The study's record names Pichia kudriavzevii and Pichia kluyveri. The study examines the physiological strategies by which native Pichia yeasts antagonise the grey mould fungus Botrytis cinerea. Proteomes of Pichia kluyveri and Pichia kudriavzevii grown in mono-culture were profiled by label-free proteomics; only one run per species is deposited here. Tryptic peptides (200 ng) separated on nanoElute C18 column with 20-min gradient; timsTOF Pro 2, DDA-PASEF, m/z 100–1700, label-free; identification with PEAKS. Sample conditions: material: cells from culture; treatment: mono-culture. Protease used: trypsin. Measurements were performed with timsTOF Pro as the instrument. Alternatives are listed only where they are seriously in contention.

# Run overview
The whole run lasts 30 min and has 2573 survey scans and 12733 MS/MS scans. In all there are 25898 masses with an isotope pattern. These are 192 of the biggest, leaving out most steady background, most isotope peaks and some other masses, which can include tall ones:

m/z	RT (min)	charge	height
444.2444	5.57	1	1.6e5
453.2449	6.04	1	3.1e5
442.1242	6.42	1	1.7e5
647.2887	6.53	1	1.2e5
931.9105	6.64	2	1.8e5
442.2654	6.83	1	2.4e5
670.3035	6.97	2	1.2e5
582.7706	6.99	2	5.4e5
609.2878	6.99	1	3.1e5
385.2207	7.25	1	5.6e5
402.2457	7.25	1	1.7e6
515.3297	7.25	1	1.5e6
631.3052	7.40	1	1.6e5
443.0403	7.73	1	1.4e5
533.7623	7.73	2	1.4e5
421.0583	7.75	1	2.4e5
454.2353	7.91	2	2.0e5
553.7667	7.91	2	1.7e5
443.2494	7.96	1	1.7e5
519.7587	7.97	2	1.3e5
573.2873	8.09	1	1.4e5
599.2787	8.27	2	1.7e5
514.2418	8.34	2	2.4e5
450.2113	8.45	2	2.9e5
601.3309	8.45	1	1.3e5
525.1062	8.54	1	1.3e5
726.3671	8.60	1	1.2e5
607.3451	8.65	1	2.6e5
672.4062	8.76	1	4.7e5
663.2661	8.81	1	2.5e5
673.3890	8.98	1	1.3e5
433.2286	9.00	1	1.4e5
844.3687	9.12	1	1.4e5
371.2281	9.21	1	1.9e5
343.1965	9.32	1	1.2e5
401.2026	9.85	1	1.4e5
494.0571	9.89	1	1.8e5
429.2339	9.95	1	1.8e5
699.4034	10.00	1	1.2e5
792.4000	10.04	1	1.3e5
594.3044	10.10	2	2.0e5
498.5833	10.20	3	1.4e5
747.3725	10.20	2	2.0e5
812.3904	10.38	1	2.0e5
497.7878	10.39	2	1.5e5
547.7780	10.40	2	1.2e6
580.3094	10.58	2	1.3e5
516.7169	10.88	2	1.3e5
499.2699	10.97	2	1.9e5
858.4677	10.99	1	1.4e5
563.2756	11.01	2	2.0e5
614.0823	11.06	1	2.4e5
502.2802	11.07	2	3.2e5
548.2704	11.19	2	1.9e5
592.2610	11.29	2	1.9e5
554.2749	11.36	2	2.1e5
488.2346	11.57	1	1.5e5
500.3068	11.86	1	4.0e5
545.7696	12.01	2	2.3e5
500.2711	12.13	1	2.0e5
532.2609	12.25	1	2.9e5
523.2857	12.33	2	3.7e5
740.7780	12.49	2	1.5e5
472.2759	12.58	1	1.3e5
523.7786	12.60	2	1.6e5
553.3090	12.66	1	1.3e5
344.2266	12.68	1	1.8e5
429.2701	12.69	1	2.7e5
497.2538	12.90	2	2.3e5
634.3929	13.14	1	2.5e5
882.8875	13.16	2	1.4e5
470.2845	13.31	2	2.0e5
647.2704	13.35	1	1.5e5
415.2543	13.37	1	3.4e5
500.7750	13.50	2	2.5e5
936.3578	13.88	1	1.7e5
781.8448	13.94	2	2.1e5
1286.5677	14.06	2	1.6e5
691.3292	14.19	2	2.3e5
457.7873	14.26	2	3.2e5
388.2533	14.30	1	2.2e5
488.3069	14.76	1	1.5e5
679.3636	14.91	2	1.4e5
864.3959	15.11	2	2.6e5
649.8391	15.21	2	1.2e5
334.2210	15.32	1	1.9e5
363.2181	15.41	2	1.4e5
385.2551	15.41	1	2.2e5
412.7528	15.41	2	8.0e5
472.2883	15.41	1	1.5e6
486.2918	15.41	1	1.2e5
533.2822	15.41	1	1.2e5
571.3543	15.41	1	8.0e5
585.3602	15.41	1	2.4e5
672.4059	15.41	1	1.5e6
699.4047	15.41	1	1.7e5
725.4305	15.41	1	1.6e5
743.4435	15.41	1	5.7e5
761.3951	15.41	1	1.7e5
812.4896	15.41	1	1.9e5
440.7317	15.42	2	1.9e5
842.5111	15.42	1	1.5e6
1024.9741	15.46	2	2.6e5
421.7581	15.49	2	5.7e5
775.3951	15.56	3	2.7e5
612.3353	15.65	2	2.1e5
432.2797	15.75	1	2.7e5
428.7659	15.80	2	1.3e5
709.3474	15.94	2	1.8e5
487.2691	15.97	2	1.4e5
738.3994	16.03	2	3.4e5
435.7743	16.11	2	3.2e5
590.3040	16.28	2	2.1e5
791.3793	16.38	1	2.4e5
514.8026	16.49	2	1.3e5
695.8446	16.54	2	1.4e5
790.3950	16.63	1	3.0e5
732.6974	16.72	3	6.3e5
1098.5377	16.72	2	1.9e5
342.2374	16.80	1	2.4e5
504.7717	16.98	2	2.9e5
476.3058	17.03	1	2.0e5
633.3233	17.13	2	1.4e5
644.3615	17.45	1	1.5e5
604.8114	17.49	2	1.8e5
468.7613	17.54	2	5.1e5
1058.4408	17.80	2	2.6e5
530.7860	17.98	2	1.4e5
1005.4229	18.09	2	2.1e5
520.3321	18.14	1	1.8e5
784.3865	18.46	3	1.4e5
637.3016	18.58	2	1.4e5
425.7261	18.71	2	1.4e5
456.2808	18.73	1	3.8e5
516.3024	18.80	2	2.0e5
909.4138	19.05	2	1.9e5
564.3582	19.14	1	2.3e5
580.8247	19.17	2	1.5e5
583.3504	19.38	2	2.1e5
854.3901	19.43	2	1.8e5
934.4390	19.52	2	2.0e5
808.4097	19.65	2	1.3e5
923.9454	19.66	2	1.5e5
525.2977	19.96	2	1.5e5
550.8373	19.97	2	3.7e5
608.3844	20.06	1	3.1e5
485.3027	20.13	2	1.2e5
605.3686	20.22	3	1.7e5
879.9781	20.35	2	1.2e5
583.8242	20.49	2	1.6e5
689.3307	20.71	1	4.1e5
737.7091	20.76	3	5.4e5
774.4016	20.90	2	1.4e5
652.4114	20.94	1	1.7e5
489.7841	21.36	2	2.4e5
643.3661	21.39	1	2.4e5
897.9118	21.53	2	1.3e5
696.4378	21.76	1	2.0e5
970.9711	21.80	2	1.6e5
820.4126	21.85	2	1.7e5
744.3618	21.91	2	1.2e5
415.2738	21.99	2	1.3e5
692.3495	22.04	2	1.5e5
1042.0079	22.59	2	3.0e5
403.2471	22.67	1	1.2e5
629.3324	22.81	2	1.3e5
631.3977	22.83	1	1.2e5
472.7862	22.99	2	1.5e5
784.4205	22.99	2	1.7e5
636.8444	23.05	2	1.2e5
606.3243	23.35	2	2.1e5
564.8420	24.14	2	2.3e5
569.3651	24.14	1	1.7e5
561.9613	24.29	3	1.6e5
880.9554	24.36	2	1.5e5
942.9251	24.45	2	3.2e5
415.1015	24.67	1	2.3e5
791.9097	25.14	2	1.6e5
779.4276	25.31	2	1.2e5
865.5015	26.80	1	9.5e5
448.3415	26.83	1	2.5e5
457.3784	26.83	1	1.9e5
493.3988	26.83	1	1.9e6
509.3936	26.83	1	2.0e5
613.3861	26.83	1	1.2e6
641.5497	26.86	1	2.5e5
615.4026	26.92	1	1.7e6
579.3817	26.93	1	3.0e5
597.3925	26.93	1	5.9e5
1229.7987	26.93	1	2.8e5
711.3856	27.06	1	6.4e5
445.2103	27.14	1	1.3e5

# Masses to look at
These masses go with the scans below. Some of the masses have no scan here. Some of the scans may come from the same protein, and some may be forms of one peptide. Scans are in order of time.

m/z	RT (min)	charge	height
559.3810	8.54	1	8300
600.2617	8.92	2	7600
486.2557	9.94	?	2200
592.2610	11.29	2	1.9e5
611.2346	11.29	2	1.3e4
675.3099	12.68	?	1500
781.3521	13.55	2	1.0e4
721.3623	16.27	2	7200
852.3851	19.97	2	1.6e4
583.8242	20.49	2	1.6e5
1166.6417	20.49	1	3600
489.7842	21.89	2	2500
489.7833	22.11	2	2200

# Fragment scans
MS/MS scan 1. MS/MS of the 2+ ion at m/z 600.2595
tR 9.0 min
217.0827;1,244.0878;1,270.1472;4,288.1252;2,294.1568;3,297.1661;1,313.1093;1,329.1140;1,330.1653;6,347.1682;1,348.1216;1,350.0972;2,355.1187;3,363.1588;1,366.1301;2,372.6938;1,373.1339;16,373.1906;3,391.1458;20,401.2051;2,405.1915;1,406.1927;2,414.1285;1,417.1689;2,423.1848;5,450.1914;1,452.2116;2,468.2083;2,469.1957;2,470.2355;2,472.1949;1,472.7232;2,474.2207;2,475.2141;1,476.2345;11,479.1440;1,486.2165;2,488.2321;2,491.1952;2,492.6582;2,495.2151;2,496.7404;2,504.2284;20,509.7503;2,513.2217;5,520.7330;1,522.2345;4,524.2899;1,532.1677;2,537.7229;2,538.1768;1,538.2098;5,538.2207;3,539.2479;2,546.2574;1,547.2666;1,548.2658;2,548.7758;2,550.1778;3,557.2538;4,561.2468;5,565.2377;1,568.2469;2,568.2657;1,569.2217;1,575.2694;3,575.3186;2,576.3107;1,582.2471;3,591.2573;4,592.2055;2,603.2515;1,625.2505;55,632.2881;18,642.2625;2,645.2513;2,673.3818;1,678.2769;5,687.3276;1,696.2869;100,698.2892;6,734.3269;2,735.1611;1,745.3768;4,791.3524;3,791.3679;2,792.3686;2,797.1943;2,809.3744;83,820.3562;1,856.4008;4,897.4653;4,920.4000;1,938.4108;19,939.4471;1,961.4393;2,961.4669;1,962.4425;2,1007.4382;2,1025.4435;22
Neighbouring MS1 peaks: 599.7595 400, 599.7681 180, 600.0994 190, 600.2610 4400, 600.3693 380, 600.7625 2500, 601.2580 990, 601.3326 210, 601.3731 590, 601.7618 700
Peak annotations: 423.1848 [y3 +M[Oxidation]EK]; 538.2207 [y4 +D]; 625.2505 [y5 +S]; 696.2869 [y6 +A]; 809.3744 [y7 +I]; 405.1915 [y7^2+]; 938.4108 [y8 +E]; 1025.4435 [y9 +S]; 513.2217 [y9^2+]; 391.1458 [b4]; 504.2284 [b5 +I]; 575.2694 [b6 +A]; 474.2207 [y4-64]; 632.2881 [y6-64]; 678.2769 [y6-18]; 745.3768 [y7-64]; 791.3679 [y7-18]; 373.1906 [y7-64^2+]; 920.4000 [y8-18]; 1007.4382 [y9-18]; 373.1339 [b4-18]; 486.2165 [b5-18]; 557.2538 [b6-18]; 476.2345 [a5]; 591.2573 [p-18^2+]; 217.0827 [internal SE]; 330.1653 [internal SEI]; 401.2051 [internal SEIA]; 479.1440 [internal SDM[Oxidation]E]
Leading candidate: SSSEIASDM[Oxidation]EK
P(correct): 99%

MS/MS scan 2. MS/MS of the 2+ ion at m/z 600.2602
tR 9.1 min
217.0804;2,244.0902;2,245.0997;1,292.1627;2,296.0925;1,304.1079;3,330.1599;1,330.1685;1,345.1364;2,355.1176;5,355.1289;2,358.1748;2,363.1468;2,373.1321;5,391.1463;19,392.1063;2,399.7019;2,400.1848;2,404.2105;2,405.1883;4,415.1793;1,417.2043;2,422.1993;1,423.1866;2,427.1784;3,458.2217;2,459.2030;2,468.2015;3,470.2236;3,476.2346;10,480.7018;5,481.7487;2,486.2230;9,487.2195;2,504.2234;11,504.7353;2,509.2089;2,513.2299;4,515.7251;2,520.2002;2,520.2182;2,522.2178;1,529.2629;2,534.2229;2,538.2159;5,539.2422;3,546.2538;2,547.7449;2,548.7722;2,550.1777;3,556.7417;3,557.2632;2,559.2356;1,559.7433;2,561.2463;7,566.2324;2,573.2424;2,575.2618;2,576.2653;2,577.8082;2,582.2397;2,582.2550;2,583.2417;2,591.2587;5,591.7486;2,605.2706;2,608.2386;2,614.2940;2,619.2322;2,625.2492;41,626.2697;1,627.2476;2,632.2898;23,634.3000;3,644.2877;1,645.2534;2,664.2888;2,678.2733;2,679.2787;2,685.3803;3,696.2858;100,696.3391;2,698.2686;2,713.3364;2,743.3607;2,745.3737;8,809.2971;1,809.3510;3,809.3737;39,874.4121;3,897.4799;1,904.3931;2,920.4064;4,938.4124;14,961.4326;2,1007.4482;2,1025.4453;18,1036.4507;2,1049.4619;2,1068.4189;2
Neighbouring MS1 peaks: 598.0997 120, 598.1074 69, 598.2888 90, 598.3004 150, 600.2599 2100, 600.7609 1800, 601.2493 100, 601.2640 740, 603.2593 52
Same precursor as scan 1 and at about the same time. Recurring here: that scan's y4, y5, y6, y7, y7^2+, y8, y9 and y9^2+.
Peak annotations: 423.1866 [y3 +M[Oxidation]EK]; 538.2159 [y4 +D]; 625.2492 [y5 +S]; 696.2858 [y6 +A]; 809.3737 [y7 +I]; 405.1883 [y7^2+]; 938.4124 [y8 +E]; 1025.4453 [y9 +S]; 513.2299 [y9^2+]; 556.7417 [y10^2+ +S]; 391.1463 [b4]; 504.2234 [b5 +I]; 575.2618 [b6 +A]; 520.2002 [y4-18]; 632.2898 [y6-64]; 678.2733 [y6-18]; 745.3737 [y7-64]; 874.4121 [y8-64]; 920.4064 [y8-18]; 244.0902 [b3-18]; 373.1321 [b4-18]; 486.2230 [b5-18]; 557.2632 [b6-18]; 644.2877 [b7-18]; 476.2346 [a5]; 591.2587 [p-18^2+]; 591.7486 [p-17^2+]; 217.0804 [internal SE]; 330.1685 [internal SEI]
Leading candidate: SSSEIASDM[Oxidation]EK
P(correct): 99%

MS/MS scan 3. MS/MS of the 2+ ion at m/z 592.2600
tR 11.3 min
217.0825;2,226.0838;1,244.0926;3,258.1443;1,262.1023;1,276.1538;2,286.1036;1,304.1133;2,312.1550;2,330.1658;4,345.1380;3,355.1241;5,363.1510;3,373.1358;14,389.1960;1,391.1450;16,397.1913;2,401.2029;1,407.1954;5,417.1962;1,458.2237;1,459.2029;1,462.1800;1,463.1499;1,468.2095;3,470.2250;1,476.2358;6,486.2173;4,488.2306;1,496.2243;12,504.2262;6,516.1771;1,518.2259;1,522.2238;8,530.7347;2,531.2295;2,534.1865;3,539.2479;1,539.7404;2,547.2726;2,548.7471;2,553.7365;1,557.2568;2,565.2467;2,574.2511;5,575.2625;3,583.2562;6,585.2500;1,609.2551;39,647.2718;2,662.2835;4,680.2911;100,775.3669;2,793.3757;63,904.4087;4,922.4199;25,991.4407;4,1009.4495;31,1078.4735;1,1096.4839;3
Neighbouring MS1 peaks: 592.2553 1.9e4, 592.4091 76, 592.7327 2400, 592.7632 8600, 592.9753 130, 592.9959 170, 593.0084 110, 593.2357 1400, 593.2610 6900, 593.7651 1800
Compared with scan 1, the neutral mass is about 16.00 Da lighter. Shared peaks include that scan's b4, b5 and b6. Shifted by that mass: that scan's y3 to 407.1954, y4 to 522.2238, y5 to 609.2551, y6 to 680.2911, y7 to 793.3757.
Peak annotations: 276.1538 [y2 +EK]; 407.1954 [y3 +M]; 522.2238 [y4 +D]; 609.2551 [y5 +S]; 680.2911 [y6 +A]; 793.3757 [y7 +I]; 397.1913 [y7^2+]; 922.4199 [y8 +E]; 1009.4495 [y9 +S]; 1096.4839 [y10 +S]; 548.7471 [y10^2+]; 262.1023 [b3 +SSS]; 391.1450 [b4 +E]; 504.2262 [b5 +I]; 575.2625 [b6 +A]; 258.1443 [y2-18]; 662.2835 [y6-18]; 775.3669 [y7-18]; 904.4087 [y8-18]; 991.4407 [y9-18]; 496.2243 [y9-18^2+]; 1078.4735 [y10-18]; 539.7404 [y10-18^2+]; 244.0926 [b3-18]; 373.1358 [b4-18]; 486.2173 [b5-18]; 557.2568 [b6-18]; 363.1510 [a4]; 476.2358 [a5]; 547.2726 [a6]; 583.2562 [p-18^2+]; 217.0825 [internal SE]; 286.1036 [internal SSE-18]; 304.1133 [internal SSE]; 312.1550 [internal SEI-18]; 330.1658 [internal SEI]; 401.2029 [internal SEIA]; 417.1962 [internal SSEI]; 463.1499 [internal SDME]
Leading candidate: SSSEIASDMEK
P(correct): 99%

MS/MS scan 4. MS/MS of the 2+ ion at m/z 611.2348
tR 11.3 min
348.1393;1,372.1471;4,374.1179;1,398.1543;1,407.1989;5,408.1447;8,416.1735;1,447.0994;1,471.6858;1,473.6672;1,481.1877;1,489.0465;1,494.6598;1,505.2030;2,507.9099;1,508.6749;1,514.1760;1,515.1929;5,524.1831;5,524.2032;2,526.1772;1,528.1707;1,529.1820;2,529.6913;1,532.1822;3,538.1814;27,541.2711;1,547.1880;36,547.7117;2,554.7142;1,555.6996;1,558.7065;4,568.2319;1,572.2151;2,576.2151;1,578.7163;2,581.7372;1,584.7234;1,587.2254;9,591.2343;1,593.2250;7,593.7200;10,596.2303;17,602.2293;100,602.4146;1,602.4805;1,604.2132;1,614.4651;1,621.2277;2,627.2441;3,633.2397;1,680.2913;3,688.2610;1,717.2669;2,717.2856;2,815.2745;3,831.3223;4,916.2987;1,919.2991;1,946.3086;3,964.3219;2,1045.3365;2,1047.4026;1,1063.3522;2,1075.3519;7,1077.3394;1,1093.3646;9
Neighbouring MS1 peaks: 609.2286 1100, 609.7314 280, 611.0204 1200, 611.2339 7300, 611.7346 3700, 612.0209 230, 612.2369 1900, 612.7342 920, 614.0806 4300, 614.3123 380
Peak annotations: none made
Leading candidate: no peptide assigned

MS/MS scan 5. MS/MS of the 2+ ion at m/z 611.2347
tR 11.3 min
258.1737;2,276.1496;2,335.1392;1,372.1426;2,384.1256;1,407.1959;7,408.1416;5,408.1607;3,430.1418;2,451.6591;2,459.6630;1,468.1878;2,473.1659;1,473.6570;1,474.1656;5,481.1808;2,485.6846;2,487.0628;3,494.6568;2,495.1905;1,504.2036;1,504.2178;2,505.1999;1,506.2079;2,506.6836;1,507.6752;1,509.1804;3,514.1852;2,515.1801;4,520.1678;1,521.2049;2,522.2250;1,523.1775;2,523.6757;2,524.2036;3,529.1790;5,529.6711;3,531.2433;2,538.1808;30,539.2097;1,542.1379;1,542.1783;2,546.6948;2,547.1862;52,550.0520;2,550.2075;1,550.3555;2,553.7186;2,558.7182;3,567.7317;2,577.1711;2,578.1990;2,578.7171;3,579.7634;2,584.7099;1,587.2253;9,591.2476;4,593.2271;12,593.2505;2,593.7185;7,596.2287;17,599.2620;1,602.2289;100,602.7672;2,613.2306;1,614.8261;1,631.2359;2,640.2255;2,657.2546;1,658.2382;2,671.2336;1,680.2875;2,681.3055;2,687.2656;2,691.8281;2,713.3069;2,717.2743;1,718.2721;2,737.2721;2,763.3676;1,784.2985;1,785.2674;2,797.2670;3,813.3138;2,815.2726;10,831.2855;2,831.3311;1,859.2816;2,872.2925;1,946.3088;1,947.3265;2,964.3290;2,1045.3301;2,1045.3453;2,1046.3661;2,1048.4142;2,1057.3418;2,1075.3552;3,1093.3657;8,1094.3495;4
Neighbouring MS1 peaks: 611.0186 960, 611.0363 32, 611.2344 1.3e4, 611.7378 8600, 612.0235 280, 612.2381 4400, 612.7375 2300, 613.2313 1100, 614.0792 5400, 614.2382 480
Peak annotations: 407.1959 [y3 +MEK]; 522.2250 [y4 +D]; 680.2875 [y6 +AS]; 524.2036 [y9^2+ +SE[Cation:Ca]I]; 542.1783 [b5]; 815.2726 [b8 +ASD]; 946.3088 [b9 +M]; 1075.3552 [b10 +E]; 504.2178 [y4-18]; 505.1999 [y4-17]; 591.2476 [y5-18]; 558.7182 [y10-18^2+]; 797.2670 [b8-18]; 1057.3418 [b10-18]; 514.1852 [a5]; 602.2289 [p-18^2+]
Leading candidate: SSSEIASDMEK with a calcium ion in place of two protons (+37.947 Da) (unlocalised)
P(correct): 35%

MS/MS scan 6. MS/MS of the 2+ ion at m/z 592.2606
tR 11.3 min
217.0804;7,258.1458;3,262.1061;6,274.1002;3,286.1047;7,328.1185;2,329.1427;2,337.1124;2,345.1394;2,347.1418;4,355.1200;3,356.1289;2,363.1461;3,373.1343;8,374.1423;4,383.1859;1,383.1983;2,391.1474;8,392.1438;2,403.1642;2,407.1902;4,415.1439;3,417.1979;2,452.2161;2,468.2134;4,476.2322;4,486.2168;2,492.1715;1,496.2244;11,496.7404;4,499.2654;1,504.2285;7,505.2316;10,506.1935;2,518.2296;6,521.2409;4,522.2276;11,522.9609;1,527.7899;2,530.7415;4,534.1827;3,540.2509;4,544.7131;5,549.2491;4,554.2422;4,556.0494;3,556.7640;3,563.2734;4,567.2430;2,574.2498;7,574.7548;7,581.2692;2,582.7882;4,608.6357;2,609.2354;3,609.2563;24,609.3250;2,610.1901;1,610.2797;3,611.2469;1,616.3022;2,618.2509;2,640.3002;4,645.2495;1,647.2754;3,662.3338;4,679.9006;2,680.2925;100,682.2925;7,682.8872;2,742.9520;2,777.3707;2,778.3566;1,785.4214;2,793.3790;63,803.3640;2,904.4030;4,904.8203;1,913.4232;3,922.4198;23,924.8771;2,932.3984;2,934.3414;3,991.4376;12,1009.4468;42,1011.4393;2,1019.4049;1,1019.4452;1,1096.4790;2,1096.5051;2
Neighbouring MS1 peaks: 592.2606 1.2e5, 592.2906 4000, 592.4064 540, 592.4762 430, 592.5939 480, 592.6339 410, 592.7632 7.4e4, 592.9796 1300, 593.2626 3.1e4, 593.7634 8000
The same precursor as scan 3 and at about the same time. The peaks in common include that scan's y3, y4, y5, y6, y7, y8, y9 and y10.
Peak annotations: 407.1902 [y3 +MEK]; 522.2276 [y4 +D]; 609.2563 [y5 +S]; 680.2925 [y6 +A]; 793.3790 [y7 +I]; 922.4198 [y8 +E]; 1009.4468 [y9 +S]; 505.2316 [y9^2+]; 1096.4790 [y10 +S]; 262.1061 [b3 +SSS]; 391.1474 [b4 +E]; 504.2285 [b5 +I]; 258.1458 [y2-18]; 904.4030 [y8-18]; 991.4376 [y9-18]; 496.2244 [y9-18^2+]; 373.1343 [b4-18]; 486.2168 [b5-18]; 1019.4049 [b10-18]; 476.2322 [a5]; 217.0804 [internal SE]; 417.1979 [internal SSEI]
Leading candidate: SSSEIASDMEK
P(correct): 99%

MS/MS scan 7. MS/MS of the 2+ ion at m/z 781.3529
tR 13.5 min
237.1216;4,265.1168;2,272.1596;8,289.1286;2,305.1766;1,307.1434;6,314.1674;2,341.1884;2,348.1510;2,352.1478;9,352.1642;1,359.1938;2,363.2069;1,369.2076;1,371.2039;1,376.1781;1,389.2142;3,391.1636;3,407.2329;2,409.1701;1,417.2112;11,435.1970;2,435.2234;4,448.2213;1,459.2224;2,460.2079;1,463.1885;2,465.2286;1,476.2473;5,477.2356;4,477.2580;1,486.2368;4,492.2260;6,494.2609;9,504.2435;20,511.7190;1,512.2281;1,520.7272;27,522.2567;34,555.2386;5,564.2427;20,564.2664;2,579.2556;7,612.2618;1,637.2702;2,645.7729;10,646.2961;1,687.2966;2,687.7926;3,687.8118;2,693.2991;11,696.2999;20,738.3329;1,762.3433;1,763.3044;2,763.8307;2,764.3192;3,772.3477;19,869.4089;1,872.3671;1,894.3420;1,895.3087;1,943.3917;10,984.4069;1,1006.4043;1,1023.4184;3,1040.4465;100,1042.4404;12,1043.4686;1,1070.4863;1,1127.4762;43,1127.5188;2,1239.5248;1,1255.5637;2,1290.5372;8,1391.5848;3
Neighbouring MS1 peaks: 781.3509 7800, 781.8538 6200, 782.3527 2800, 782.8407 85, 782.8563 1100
Peak annotations: 307.1434 [y2 +C[Carbamidomethyl]K]; 435.1970 [y3 +Q]; 492.2260 [y4 +G]; 579.2556 [y5 +S]; 693.2991 [y6 +N]; 943.3917 [y8 +YS]; 1040.4465 [y9 +P]; 520.7272 [y9^2+]; 1127.4762 [y10 +S]; 564.2427 [y10^2+]; 1290.5372 [y11 +Y]; 645.7729 [y11^2+]; 1391.5848 [y12 +T]; 696.2999 [y12^2+]; 272.1596 [b3 +GIT]; 435.2234 [b4 +Y]; 522.2567 [b5 +S]; 869.4089 [b8 +PYS]; 1070.4863 [b10 +NS]; 1255.5637 [b12 +GQ]; 763.3044 [y7-17]; 463.1885 [y8-18^2+]; 1023.4184 [y9-17]; 511.7190 [y9-18^2+]; 555.2386 [y10-18^2+]; 637.2702 [y11-17^2+]; 687.2966 [y12-18^2+]; 687.7926 [y12-17^2+]; 417.2112 [b4-18]; 504.2435 [b5-18]; 494.2609 [a5]; 772.3477 [p-18^2+]; 237.1216 [internal TY-28]; 265.1168 [internal TY]; 352.1478 [internal TYS]
Leading candidate: GITYSPYSNSGQC[Carbamidomethyl]K
P(correct): 99%

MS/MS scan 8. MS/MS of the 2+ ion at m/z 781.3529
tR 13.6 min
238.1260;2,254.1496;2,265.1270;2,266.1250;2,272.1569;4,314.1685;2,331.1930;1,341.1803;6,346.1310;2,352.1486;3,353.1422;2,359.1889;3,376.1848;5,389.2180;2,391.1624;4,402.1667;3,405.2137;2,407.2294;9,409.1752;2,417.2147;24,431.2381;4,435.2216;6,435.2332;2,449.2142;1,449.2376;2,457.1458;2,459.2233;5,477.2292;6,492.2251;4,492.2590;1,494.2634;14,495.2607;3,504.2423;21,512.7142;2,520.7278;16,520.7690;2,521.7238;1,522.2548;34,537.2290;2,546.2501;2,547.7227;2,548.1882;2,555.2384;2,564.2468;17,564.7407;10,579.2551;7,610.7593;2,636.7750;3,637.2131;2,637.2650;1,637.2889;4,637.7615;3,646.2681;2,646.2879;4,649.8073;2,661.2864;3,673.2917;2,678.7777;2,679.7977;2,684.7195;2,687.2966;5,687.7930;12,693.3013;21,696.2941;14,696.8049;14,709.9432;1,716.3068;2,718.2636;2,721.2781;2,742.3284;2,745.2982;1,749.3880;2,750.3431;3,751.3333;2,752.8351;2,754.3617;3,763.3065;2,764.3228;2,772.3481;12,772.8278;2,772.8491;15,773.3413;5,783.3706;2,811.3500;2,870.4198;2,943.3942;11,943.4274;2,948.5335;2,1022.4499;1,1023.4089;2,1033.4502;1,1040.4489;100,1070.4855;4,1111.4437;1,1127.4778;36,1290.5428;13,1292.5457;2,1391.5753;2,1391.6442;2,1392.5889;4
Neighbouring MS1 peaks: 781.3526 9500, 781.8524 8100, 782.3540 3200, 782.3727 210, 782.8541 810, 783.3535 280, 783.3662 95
Same precursor as scan 7 and at about the same time. Recurring here: that scan's y8, y9, y9^2+, y10, y10^2+, y11, y12 and y12^2+.
Peak annotations: 492.2251 [y4]; 579.2551 [y5 +S]; 693.3013 [y6 +N]; 943.3942 [y8 +YS]; 1040.4489 [y9 +P]; 520.7278 [y9^2+]; 1127.4778 [y10 +S]; 564.2468 [y10^2+]; 1290.5428 [y11 +Y]; 1391.5753 [y12 +T]; 696.2941 [y12^2+]; 752.8351 [y13^2+ +I]; 272.1569 [b3 +GIT]; 435.2216 [b4 +Y]; 522.2548 [b5 +S]; 1070.4855 [b10]; 763.3065 [y7-17]; 1022.4499 [y9-18]; 1023.4089 [y9-17]; 555.2384 [y10-18^2+]; 636.7750 [y11-18^2+]; 637.2650 [y11-17^2+]; 687.2966 [y12-18^2+]; 687.7930 [y12-17^2+]; 254.1496 [b3-18]; 417.2147 [b4-18]; 504.2423 [b5-18]; 407.2294 [a4]; 494.2634 [a5]; 772.3481 [p-18^2+]; 772.8278 [p-17^2+]; 352.1486 [internal TYS]; 772.8491 [p-18^2+ isotope]
Leading candidate: GITYSPYSNSGQC[Carbamidomethyl]K
P(correct): 99%

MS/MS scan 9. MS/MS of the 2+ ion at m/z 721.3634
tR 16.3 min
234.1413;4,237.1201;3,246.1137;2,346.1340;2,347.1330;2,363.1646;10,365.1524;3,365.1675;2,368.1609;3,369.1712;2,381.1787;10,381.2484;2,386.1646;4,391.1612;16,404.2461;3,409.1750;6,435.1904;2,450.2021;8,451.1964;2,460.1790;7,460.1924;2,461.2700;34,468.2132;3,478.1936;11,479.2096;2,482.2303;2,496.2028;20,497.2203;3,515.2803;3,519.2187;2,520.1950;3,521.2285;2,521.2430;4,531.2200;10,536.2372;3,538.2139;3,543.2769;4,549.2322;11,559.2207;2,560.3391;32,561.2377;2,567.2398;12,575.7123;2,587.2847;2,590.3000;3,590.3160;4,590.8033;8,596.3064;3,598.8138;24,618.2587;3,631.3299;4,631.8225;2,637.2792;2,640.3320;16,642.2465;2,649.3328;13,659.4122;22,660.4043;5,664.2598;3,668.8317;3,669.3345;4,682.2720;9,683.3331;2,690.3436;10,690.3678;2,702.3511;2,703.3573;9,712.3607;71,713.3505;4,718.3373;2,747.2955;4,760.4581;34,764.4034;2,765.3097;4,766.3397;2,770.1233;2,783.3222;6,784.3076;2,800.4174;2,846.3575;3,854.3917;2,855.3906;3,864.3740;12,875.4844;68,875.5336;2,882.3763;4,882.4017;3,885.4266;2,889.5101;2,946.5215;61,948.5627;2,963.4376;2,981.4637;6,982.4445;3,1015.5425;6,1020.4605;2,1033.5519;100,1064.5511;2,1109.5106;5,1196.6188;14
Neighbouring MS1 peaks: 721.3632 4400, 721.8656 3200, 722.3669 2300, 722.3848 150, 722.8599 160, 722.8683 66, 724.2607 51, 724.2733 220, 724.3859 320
Peak annotations: 234.1413 [y2 +SK]; 404.2461 [y4 +AV]; 461.2700 [y5 +G]; 560.3391 [y6 +V]; 659.4122 [y7 +V]; 760.4581 [y8 +T]; 875.4844 [y9 +D]; 946.5215 [y10 +A]; 1033.5519 [y11 +S]; 1196.6188 [y12 +Y]; 598.8138 [y12^2+]; 649.3328 [y13^2+ +T]; 409.1750 [b4]; 496.2028 [b5 +S]; 567.2398 [b6 +A]; 682.2720 [b7 +D]; 783.3222 [b8 +T]; 882.3763 [b9 +V]; 981.4637 [b10 +V]; 1109.5106 [b12 +GA]; 1015.5425 [y11-18]; 590.3000 [y12-17^2+]; 640.3320 [y13-18^2+]; 668.8317 [y14-18^2+]; 669.3345 [y14-17^2+]; 391.1612 [b4-18]; 478.1936 [b5-18]; 549.2322 [b6-18]; 664.2598 [b7-18]; 765.3097 [b8-18]; 864.3740 [b9-18]; 963.4376 [b10-18]; 1020.4605 [b11-18]; 381.1787 [a4]; 854.3917 [a9]; 712.3607 [p-18^2+]
Leading candidate: SGTYSADTVVGAVSK
P(correct): 99%

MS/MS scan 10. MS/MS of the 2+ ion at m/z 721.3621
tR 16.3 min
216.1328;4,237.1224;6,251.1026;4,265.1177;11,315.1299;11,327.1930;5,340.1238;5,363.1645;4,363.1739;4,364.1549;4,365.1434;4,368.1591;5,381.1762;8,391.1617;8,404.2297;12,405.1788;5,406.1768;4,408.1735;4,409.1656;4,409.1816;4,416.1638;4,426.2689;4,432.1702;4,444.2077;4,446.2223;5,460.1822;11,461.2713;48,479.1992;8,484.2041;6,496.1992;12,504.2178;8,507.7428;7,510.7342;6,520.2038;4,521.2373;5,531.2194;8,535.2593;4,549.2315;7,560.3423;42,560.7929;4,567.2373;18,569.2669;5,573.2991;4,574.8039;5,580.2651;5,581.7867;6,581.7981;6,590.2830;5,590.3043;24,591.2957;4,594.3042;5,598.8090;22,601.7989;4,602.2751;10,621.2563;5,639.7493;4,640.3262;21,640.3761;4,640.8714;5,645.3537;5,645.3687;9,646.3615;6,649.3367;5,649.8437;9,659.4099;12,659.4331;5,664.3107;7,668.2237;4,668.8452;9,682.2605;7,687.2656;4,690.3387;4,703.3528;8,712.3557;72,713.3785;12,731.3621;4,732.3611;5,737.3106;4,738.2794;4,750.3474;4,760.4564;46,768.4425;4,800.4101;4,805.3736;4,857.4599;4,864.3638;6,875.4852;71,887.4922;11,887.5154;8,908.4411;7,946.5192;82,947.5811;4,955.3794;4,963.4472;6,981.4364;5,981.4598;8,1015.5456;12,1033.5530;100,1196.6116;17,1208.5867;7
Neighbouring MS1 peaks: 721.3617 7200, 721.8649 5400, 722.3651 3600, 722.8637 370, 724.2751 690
Same precursor as scan 9 and at about the same time. Shared peaks include scan 9's y7, y8, y9, y10, y11, y12, y12^2+ and y13^2+.
Peak annotations: 461.2713 [y5]; 560.3423 [y6 +V]; 659.4099 [y7 +V]; 760.4564 [y8 +T]; 875.4852 [y9 +D]; 946.5192 [y10 +A]; 1033.5530 [y11 +S]; 1196.6116 [y12 +Y]; 598.8090 [y12^2+]; 649.3367 [y13^2+ +T]; 409.1656 [b4]; 496.1992 [b5 +S]; 567.2373 [b6 +A]; 682.2605 [b7 +D]; 981.4598 [b10 +TVV]; 1208.5867 [b13 +GAV]; 216.1328 [y2-18]; 857.4599 [y9-18]; 1015.5456 [y11-18]; 590.3043 [y12-17^2+]; 640.3262 [y13-18^2+]; 668.8452 [y14-18^2+]; 391.1617 [b4-18]; 549.2315 [b6-18]; 864.3638 [b9-18]; 963.4472 [b10-18]; 381.1762 [a4]; 712.3557 [p-18^2+]; 237.1224 [internal TY-28]; 251.1026 [internal YS]; 265.1177 [internal TY]
Leading candidate: SGTYSADTVVGAVSK
P(correct): 99%

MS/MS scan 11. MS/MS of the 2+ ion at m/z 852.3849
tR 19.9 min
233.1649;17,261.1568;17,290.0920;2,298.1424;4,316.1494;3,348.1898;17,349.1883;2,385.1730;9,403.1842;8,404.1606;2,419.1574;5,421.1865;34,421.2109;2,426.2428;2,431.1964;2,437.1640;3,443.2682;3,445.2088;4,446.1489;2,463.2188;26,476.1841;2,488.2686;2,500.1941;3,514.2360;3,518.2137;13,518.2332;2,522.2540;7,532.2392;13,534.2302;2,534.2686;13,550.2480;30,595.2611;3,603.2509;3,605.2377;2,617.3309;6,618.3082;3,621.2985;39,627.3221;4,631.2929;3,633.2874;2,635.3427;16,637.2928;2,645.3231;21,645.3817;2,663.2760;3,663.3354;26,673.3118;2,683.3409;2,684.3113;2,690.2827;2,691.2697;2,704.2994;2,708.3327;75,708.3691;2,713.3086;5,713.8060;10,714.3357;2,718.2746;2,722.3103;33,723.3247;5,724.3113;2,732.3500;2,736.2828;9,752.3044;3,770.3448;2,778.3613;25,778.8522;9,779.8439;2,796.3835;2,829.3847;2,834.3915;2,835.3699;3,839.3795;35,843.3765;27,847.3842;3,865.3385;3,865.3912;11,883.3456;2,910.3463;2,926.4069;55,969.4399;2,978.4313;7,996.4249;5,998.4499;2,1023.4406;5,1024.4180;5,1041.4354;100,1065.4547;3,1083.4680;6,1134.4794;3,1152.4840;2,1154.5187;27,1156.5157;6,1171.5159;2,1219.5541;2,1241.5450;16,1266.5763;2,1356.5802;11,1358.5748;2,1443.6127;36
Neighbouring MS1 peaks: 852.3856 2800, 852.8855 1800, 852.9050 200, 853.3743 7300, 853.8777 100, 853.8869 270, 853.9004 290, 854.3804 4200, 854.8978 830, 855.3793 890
Peak annotations: 421.1865 [y3 +C[Carbamidomethyl]NK]; 534.2686 [y4 +L]; 621.2985 [y5 +S]; 708.3327 [y6 +S]; 839.3795 [y7 +M]; 926.4069 [y8 +S]; 1041.4354 [y9 +D]; 1154.5187 [y10 +I]; 1241.5450 [y11 +S]; 1356.5802 [y12 +D]; 722.3103 [y13^2+ +S]; 778.8522 [y14^2+ +I]; 261.1568 [b2 +FI]; 348.1898 [b3 +S]; 463.2188 [b4 +D]; 550.2480 [b5 +S]; 663.3354 [b6 +I]; 778.3613 [b7 +D]; 865.3912 [b8 +S]; 996.4249 [b9 +M]; 1083.4680 [b10 +S]; 1443.6127 [b13 +SLC[Carbamidomethyl]]; 404.1606 [y3-17]; 1023.4406 [y9-18]; 1024.4180 [y9-17]; 713.3086 [y13-18^2+]; 713.8060 [y13-17^2+]; 770.3448 [y14-17^2+]; 445.2088 [b4-18]; 532.2392 [b5-18]; 645.3231 [b6-18]; 847.3842 [b8-18]; 978.4313 [b9-18]; 1065.4547 [b10-18]; 1152.4840 [b11-18]; 233.1649 [a2]; 522.2540 [a5]; 635.3427 [a6]; 843.3765 [p-18^2+]; 298.1424 [internal ISD-18]; 316.1494 [internal ISD]; 403.1842 [internal ISDS]
Leading candidate: FISDSIDSMSSLC[Carbamidomethyl]NK
P(correct): 99%

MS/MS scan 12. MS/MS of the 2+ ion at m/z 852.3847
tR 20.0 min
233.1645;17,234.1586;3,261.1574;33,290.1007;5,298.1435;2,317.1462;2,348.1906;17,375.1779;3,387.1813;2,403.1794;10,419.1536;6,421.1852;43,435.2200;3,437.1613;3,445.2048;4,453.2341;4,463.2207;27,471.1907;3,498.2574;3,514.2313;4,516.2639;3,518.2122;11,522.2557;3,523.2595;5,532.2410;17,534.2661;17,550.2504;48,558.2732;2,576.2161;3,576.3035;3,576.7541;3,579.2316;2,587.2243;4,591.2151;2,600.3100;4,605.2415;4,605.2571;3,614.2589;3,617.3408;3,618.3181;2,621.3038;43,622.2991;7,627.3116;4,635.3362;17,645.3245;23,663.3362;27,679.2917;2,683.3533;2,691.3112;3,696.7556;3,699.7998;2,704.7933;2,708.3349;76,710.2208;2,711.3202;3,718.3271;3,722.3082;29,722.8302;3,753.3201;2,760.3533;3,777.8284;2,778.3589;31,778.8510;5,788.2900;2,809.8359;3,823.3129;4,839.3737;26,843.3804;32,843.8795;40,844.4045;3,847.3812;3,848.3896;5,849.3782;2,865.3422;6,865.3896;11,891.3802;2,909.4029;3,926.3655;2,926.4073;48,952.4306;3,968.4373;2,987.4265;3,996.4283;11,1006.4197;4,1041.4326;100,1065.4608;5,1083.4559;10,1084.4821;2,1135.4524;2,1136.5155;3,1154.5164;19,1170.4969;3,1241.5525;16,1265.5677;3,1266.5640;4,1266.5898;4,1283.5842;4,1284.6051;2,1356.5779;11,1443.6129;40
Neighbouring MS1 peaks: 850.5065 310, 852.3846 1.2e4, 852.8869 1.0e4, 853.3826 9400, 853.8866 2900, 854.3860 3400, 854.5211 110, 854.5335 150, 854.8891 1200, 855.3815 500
Same precursor as scan 11 and at about the same time. Recurring here: that scan's y7, y8, y9, y10, y11, y12, y13^2+ and y14^2+.
Peak annotations: 421.1852 [y3 +C[Carbamidomethyl]NK]; 534.2661 [y4 +L]; 621.3038 [y5 +S]; 708.3349 [y6 +S]; 839.3737 [y7 +M]; 926.4073 [y8 +S]; 1041.4326 [y9 +D]; 1154.5164 [y10 +I]; 1241.5525 [y11 +S]; 1356.5779 [y12 +D]; 722.3082 [y13^2+ +S]; 778.8510 [y14^2+ +I]; 261.1574 [b2 +FI]; 348.1906 [b3 +S]; 463.2207 [b4 +D]; 550.2504 [b5 +S]; 663.3362 [b6 +I]; 778.3589 [b7 +D]; 865.3896 [b8 +S]; 996.4283 [b9 +M]; 1083.4559 [b10 +S]; 1170.4969 [b11 +S]; 1283.5842 [b12 +L]; 1443.6129 [b13 +C[Carbamidomethyl]]; 691.3112 [y6-17]; 1136.5155 [y10-18]; 445.2048 [b4-18]; 532.2410 [b5-18]; 645.3245 [b6-18]; 760.3533 [b7-18]; 847.3812 [b8-18]; 1065.4608 [b10-18]; 1265.5677 [b12-18]; 233.1645 [a2]; 435.2200 [a4]; 522.2557 [a5]; 635.3362 [a6]; 968.4373 [a9]; 843.3804 [p-18^2+]; 843.8795 [p-17^2+]; 290.1007 [internal SDS]; 403.1794 [internal ISDS]; 1266.5640 [b12-18 isotope]
Leading candidate: FISDSIDSMSSLC[Carbamidomethyl]NK
P(correct): 99%

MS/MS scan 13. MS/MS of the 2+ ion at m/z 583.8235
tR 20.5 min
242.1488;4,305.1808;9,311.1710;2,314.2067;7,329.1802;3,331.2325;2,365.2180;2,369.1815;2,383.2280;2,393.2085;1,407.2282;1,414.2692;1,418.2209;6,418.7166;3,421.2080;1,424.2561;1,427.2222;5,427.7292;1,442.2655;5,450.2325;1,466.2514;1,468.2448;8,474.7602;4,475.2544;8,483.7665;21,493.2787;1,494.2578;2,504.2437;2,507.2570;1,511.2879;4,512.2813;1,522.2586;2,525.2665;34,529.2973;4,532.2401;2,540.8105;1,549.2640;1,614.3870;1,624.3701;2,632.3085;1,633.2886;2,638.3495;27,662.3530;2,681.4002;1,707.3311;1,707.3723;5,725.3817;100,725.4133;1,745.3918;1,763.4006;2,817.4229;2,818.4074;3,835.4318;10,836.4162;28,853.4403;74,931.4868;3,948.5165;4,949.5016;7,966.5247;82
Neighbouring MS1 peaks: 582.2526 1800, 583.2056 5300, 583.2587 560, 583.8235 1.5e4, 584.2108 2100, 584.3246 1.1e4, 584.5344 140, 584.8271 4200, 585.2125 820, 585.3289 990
Peak annotations: 305.1808 [y3 +TGK]; 468.2448 [y4 +Y]; 525.2665 [y5 +G]; 638.3495 [y6 +L]; 725.3817 [y7 +S]; 853.4403 [y8 +Q]; 427.2222 [y8^2+]; 966.5247 [y9 +L]; 483.7665 [y9^2+]; 314.2067 [b3 +SIL]; 442.2655 [b4 +Q]; 529.2973 [b5 +S]; 450.2325 [y4-18]; 507.2570 [y5-18]; 707.3723 [y7-18]; 835.4318 [y8-18]; 836.4162 [y8-17]; 418.2209 [y8-18^2+]; 948.5165 [y9-18]; 949.5016 [y9-17]; 474.7602 [y9-18^2+]; 475.2544 [y9-17^2+]; 424.2561 [b4-18]; 511.2879 [b5-18]; 624.3701 [b6-18]; 414.2692 [a4]; 242.1488 [internal LQ]; 311.1710 [internal LQS-18]; 329.1802 [internal LQS]; 421.2080 [internal SLGY]
Leading candidate: SILQSLGYTGK
P(correct): 99%

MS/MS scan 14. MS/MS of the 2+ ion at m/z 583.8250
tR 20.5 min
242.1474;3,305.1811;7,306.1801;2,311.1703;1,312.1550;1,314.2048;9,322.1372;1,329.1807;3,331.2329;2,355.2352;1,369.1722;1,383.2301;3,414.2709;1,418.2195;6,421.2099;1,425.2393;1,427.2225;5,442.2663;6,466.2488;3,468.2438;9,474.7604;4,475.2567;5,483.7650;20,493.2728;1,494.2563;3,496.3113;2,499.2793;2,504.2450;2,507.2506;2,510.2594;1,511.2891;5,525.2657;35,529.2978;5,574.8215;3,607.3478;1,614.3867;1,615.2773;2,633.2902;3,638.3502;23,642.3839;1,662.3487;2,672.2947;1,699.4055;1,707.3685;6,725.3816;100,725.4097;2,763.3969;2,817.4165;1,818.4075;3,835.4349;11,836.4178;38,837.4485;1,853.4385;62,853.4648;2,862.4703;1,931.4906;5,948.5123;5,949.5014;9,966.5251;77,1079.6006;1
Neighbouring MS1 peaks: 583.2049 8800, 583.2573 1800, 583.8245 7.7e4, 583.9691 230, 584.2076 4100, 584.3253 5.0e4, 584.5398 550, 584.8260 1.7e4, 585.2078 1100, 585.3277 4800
The same precursor as scan 13 and at about the same time. Recurring here: scan 13's y4, y5, y6, y7, y8, y8^2+, y9 and y9^2+.
Peak annotations: 305.1811 [y3 +TGK]; 468.2438 [y4 +Y]; 525.2657 [y5 +G]; 638.3502 [y6 +L]; 725.3816 [y7 +S]; 853.4385 [y8 +Q]; 427.2225 [y8^2+]; 966.5251 [y9 +L]; 483.7650 [y9^2+]; 1079.6006 [y10 +I]; 314.2048 [b3 +SIL]; 442.2663 [b4 +Q]; 529.2978 [b5 +S]; 642.3839 [b6 +L]; 699.4055 [b7 +G]; 862.4703 [b8 +Y]; 507.2506 [y5-18]; 707.3685 [y7-18]; 835.4349 [y8-18]; 836.4178 [y8-17]; 418.2195 [y8-18^2+]; 948.5123 [y9-18]; 949.5014 [y9-17]; 474.7604 [y9-18^2+]; 475.2567 [y9-17^2+]; 425.2393 [b4-17]; 511.2891 [b5-18]; 414.2709 [a4]; 614.3867 [a6]; 574.8215 [p-18^2+]; 242.1474 [internal LQ]; 311.1703 [internal LQS-18]; 322.1372 [internal GYT]; 329.1807 [internal LQS]; 355.2352 [internal ILQ]; 421.2099 [internal SLGY]
Leading candidate: SILQSLGYTGK
P(correct): 99%

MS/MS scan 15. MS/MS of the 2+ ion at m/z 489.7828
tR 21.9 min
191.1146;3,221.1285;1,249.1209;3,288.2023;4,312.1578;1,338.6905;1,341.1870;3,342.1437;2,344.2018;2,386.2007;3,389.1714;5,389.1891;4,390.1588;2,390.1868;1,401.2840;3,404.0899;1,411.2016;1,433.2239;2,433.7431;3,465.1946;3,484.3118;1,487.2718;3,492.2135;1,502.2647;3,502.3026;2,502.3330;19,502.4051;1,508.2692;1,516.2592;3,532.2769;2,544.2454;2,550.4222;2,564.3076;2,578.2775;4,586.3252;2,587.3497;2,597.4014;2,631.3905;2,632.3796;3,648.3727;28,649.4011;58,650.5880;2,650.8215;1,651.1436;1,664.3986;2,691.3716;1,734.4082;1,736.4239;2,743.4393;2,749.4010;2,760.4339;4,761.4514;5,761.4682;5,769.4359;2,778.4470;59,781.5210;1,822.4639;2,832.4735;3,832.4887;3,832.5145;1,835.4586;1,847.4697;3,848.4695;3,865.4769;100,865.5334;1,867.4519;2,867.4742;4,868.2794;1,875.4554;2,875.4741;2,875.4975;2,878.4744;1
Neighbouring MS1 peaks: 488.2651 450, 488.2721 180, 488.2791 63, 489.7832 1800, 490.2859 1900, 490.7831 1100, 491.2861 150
Peak annotations: 288.2023 [y2 +IR]; 401.2840 [y3 +L]; 502.3330 [y4 +T]; 649.4011 [y5 +F]; 778.4470 [y6 +E]; 865.4769 [y7 +S]; 578.2775 [b5]; 691.3716 [b6 +L]; 631.3905 [y5-18]; 632.3796 [y5-17]; 760.4339 [y6-18]; 847.4697 [y7-18]; 312.1578 [b3-18]; 221.1285 [internal FT-28]; 249.1209 [internal FT]; 465.1946 [internal SEFT]
Leading candidate: LSEFTLIR
P(correct): 99%

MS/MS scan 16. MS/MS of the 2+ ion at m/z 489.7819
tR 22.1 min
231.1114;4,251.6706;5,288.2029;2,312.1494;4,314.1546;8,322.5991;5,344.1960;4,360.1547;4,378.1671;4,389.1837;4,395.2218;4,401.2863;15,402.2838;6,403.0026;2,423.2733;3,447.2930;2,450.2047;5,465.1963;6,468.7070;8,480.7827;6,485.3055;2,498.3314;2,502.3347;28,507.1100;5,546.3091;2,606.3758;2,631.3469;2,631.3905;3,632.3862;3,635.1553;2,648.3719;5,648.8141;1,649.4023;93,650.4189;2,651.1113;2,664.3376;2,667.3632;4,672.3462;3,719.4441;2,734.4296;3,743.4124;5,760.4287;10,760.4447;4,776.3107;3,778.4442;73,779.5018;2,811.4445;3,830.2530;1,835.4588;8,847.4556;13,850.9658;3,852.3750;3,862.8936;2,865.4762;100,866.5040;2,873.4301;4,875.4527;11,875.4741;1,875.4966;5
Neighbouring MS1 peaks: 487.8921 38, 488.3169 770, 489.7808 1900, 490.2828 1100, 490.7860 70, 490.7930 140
Same precursor as scan 15 and at about the same time. Shared peaks include scan 15's y2, y3, y4, y5, y6 and y7.
Peak annotations: 288.2029 [y2 +IR]; 401.2863 [y3 +L]; 502.3347 [y4 +T]; 251.6706 [y4^2+]; 649.4023 [y5 +F]; 778.4442 [y6 +E]; 865.4762 [y7 +S]; 485.3055 [y4-17]; 631.3905 [y5-18]; 760.4287 [y6-18]; 480.7827 [p-18^2+]; 360.1547 [internal EFT-18]; 378.1671 [internal EFT]; 465.1963 [internal SEFT]
Leading candidate: LSEFTLIR
P(correct): 99%

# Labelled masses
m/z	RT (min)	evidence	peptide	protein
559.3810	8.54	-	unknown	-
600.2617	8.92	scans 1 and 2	SSSEIASDM[Oxidation]EK	Family 17 glucosidase (A0AAV5R0K2)
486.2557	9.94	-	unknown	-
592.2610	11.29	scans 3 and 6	SSSEIASDMEK	Family 17 glucosidase (A0AAV5R0K2)
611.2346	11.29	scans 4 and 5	SSSEIASDMEK + a calcium ion in place of two protons (+37.947 Da) (site open) (only a guess)	Family 17 glucosidase (A0AAV5R0K2), if the peptide is right
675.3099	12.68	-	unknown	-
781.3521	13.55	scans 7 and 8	GITYSPYSNSGQC[Carbamidomethyl]K	Family 17 glucosidase (A0AAV5R0K2)
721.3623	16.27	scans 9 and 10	SGTYSADTVVGAVSK	Family 17 glucosidase (A0AAV5R0K2)
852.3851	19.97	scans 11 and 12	FISDSIDSMSSLC[Carbamidomethyl]NK	Family 17 glucosidase (A0AAV5R0K2)
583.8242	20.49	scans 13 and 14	SILQSLGYTGK	Family 17 glucosidase (A0AAV5R0K2)
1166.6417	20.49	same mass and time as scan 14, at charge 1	SILQSLGYTGK	Family 17 glucosidase (A0AAV5R0K2)
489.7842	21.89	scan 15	LSEFTLIR	Family 17 glucosidase (A0AAV5R0K2)
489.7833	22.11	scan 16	LSEFTLIR	Family 17 glucosidase (A0AAV5R0K2)

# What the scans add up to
- Scans 1, 2, 3, 6, 7, 8, 9, 10, 11, 12, 13, 14, 15 and 16: 6 peptides of Family 17 glucosidase (DAPK24_011170, A0AAV5R0K2). These scans cover residues 162-194, 259-273, 276-286 and 329-343 of its 410 residues. Scan 5 may belong here too.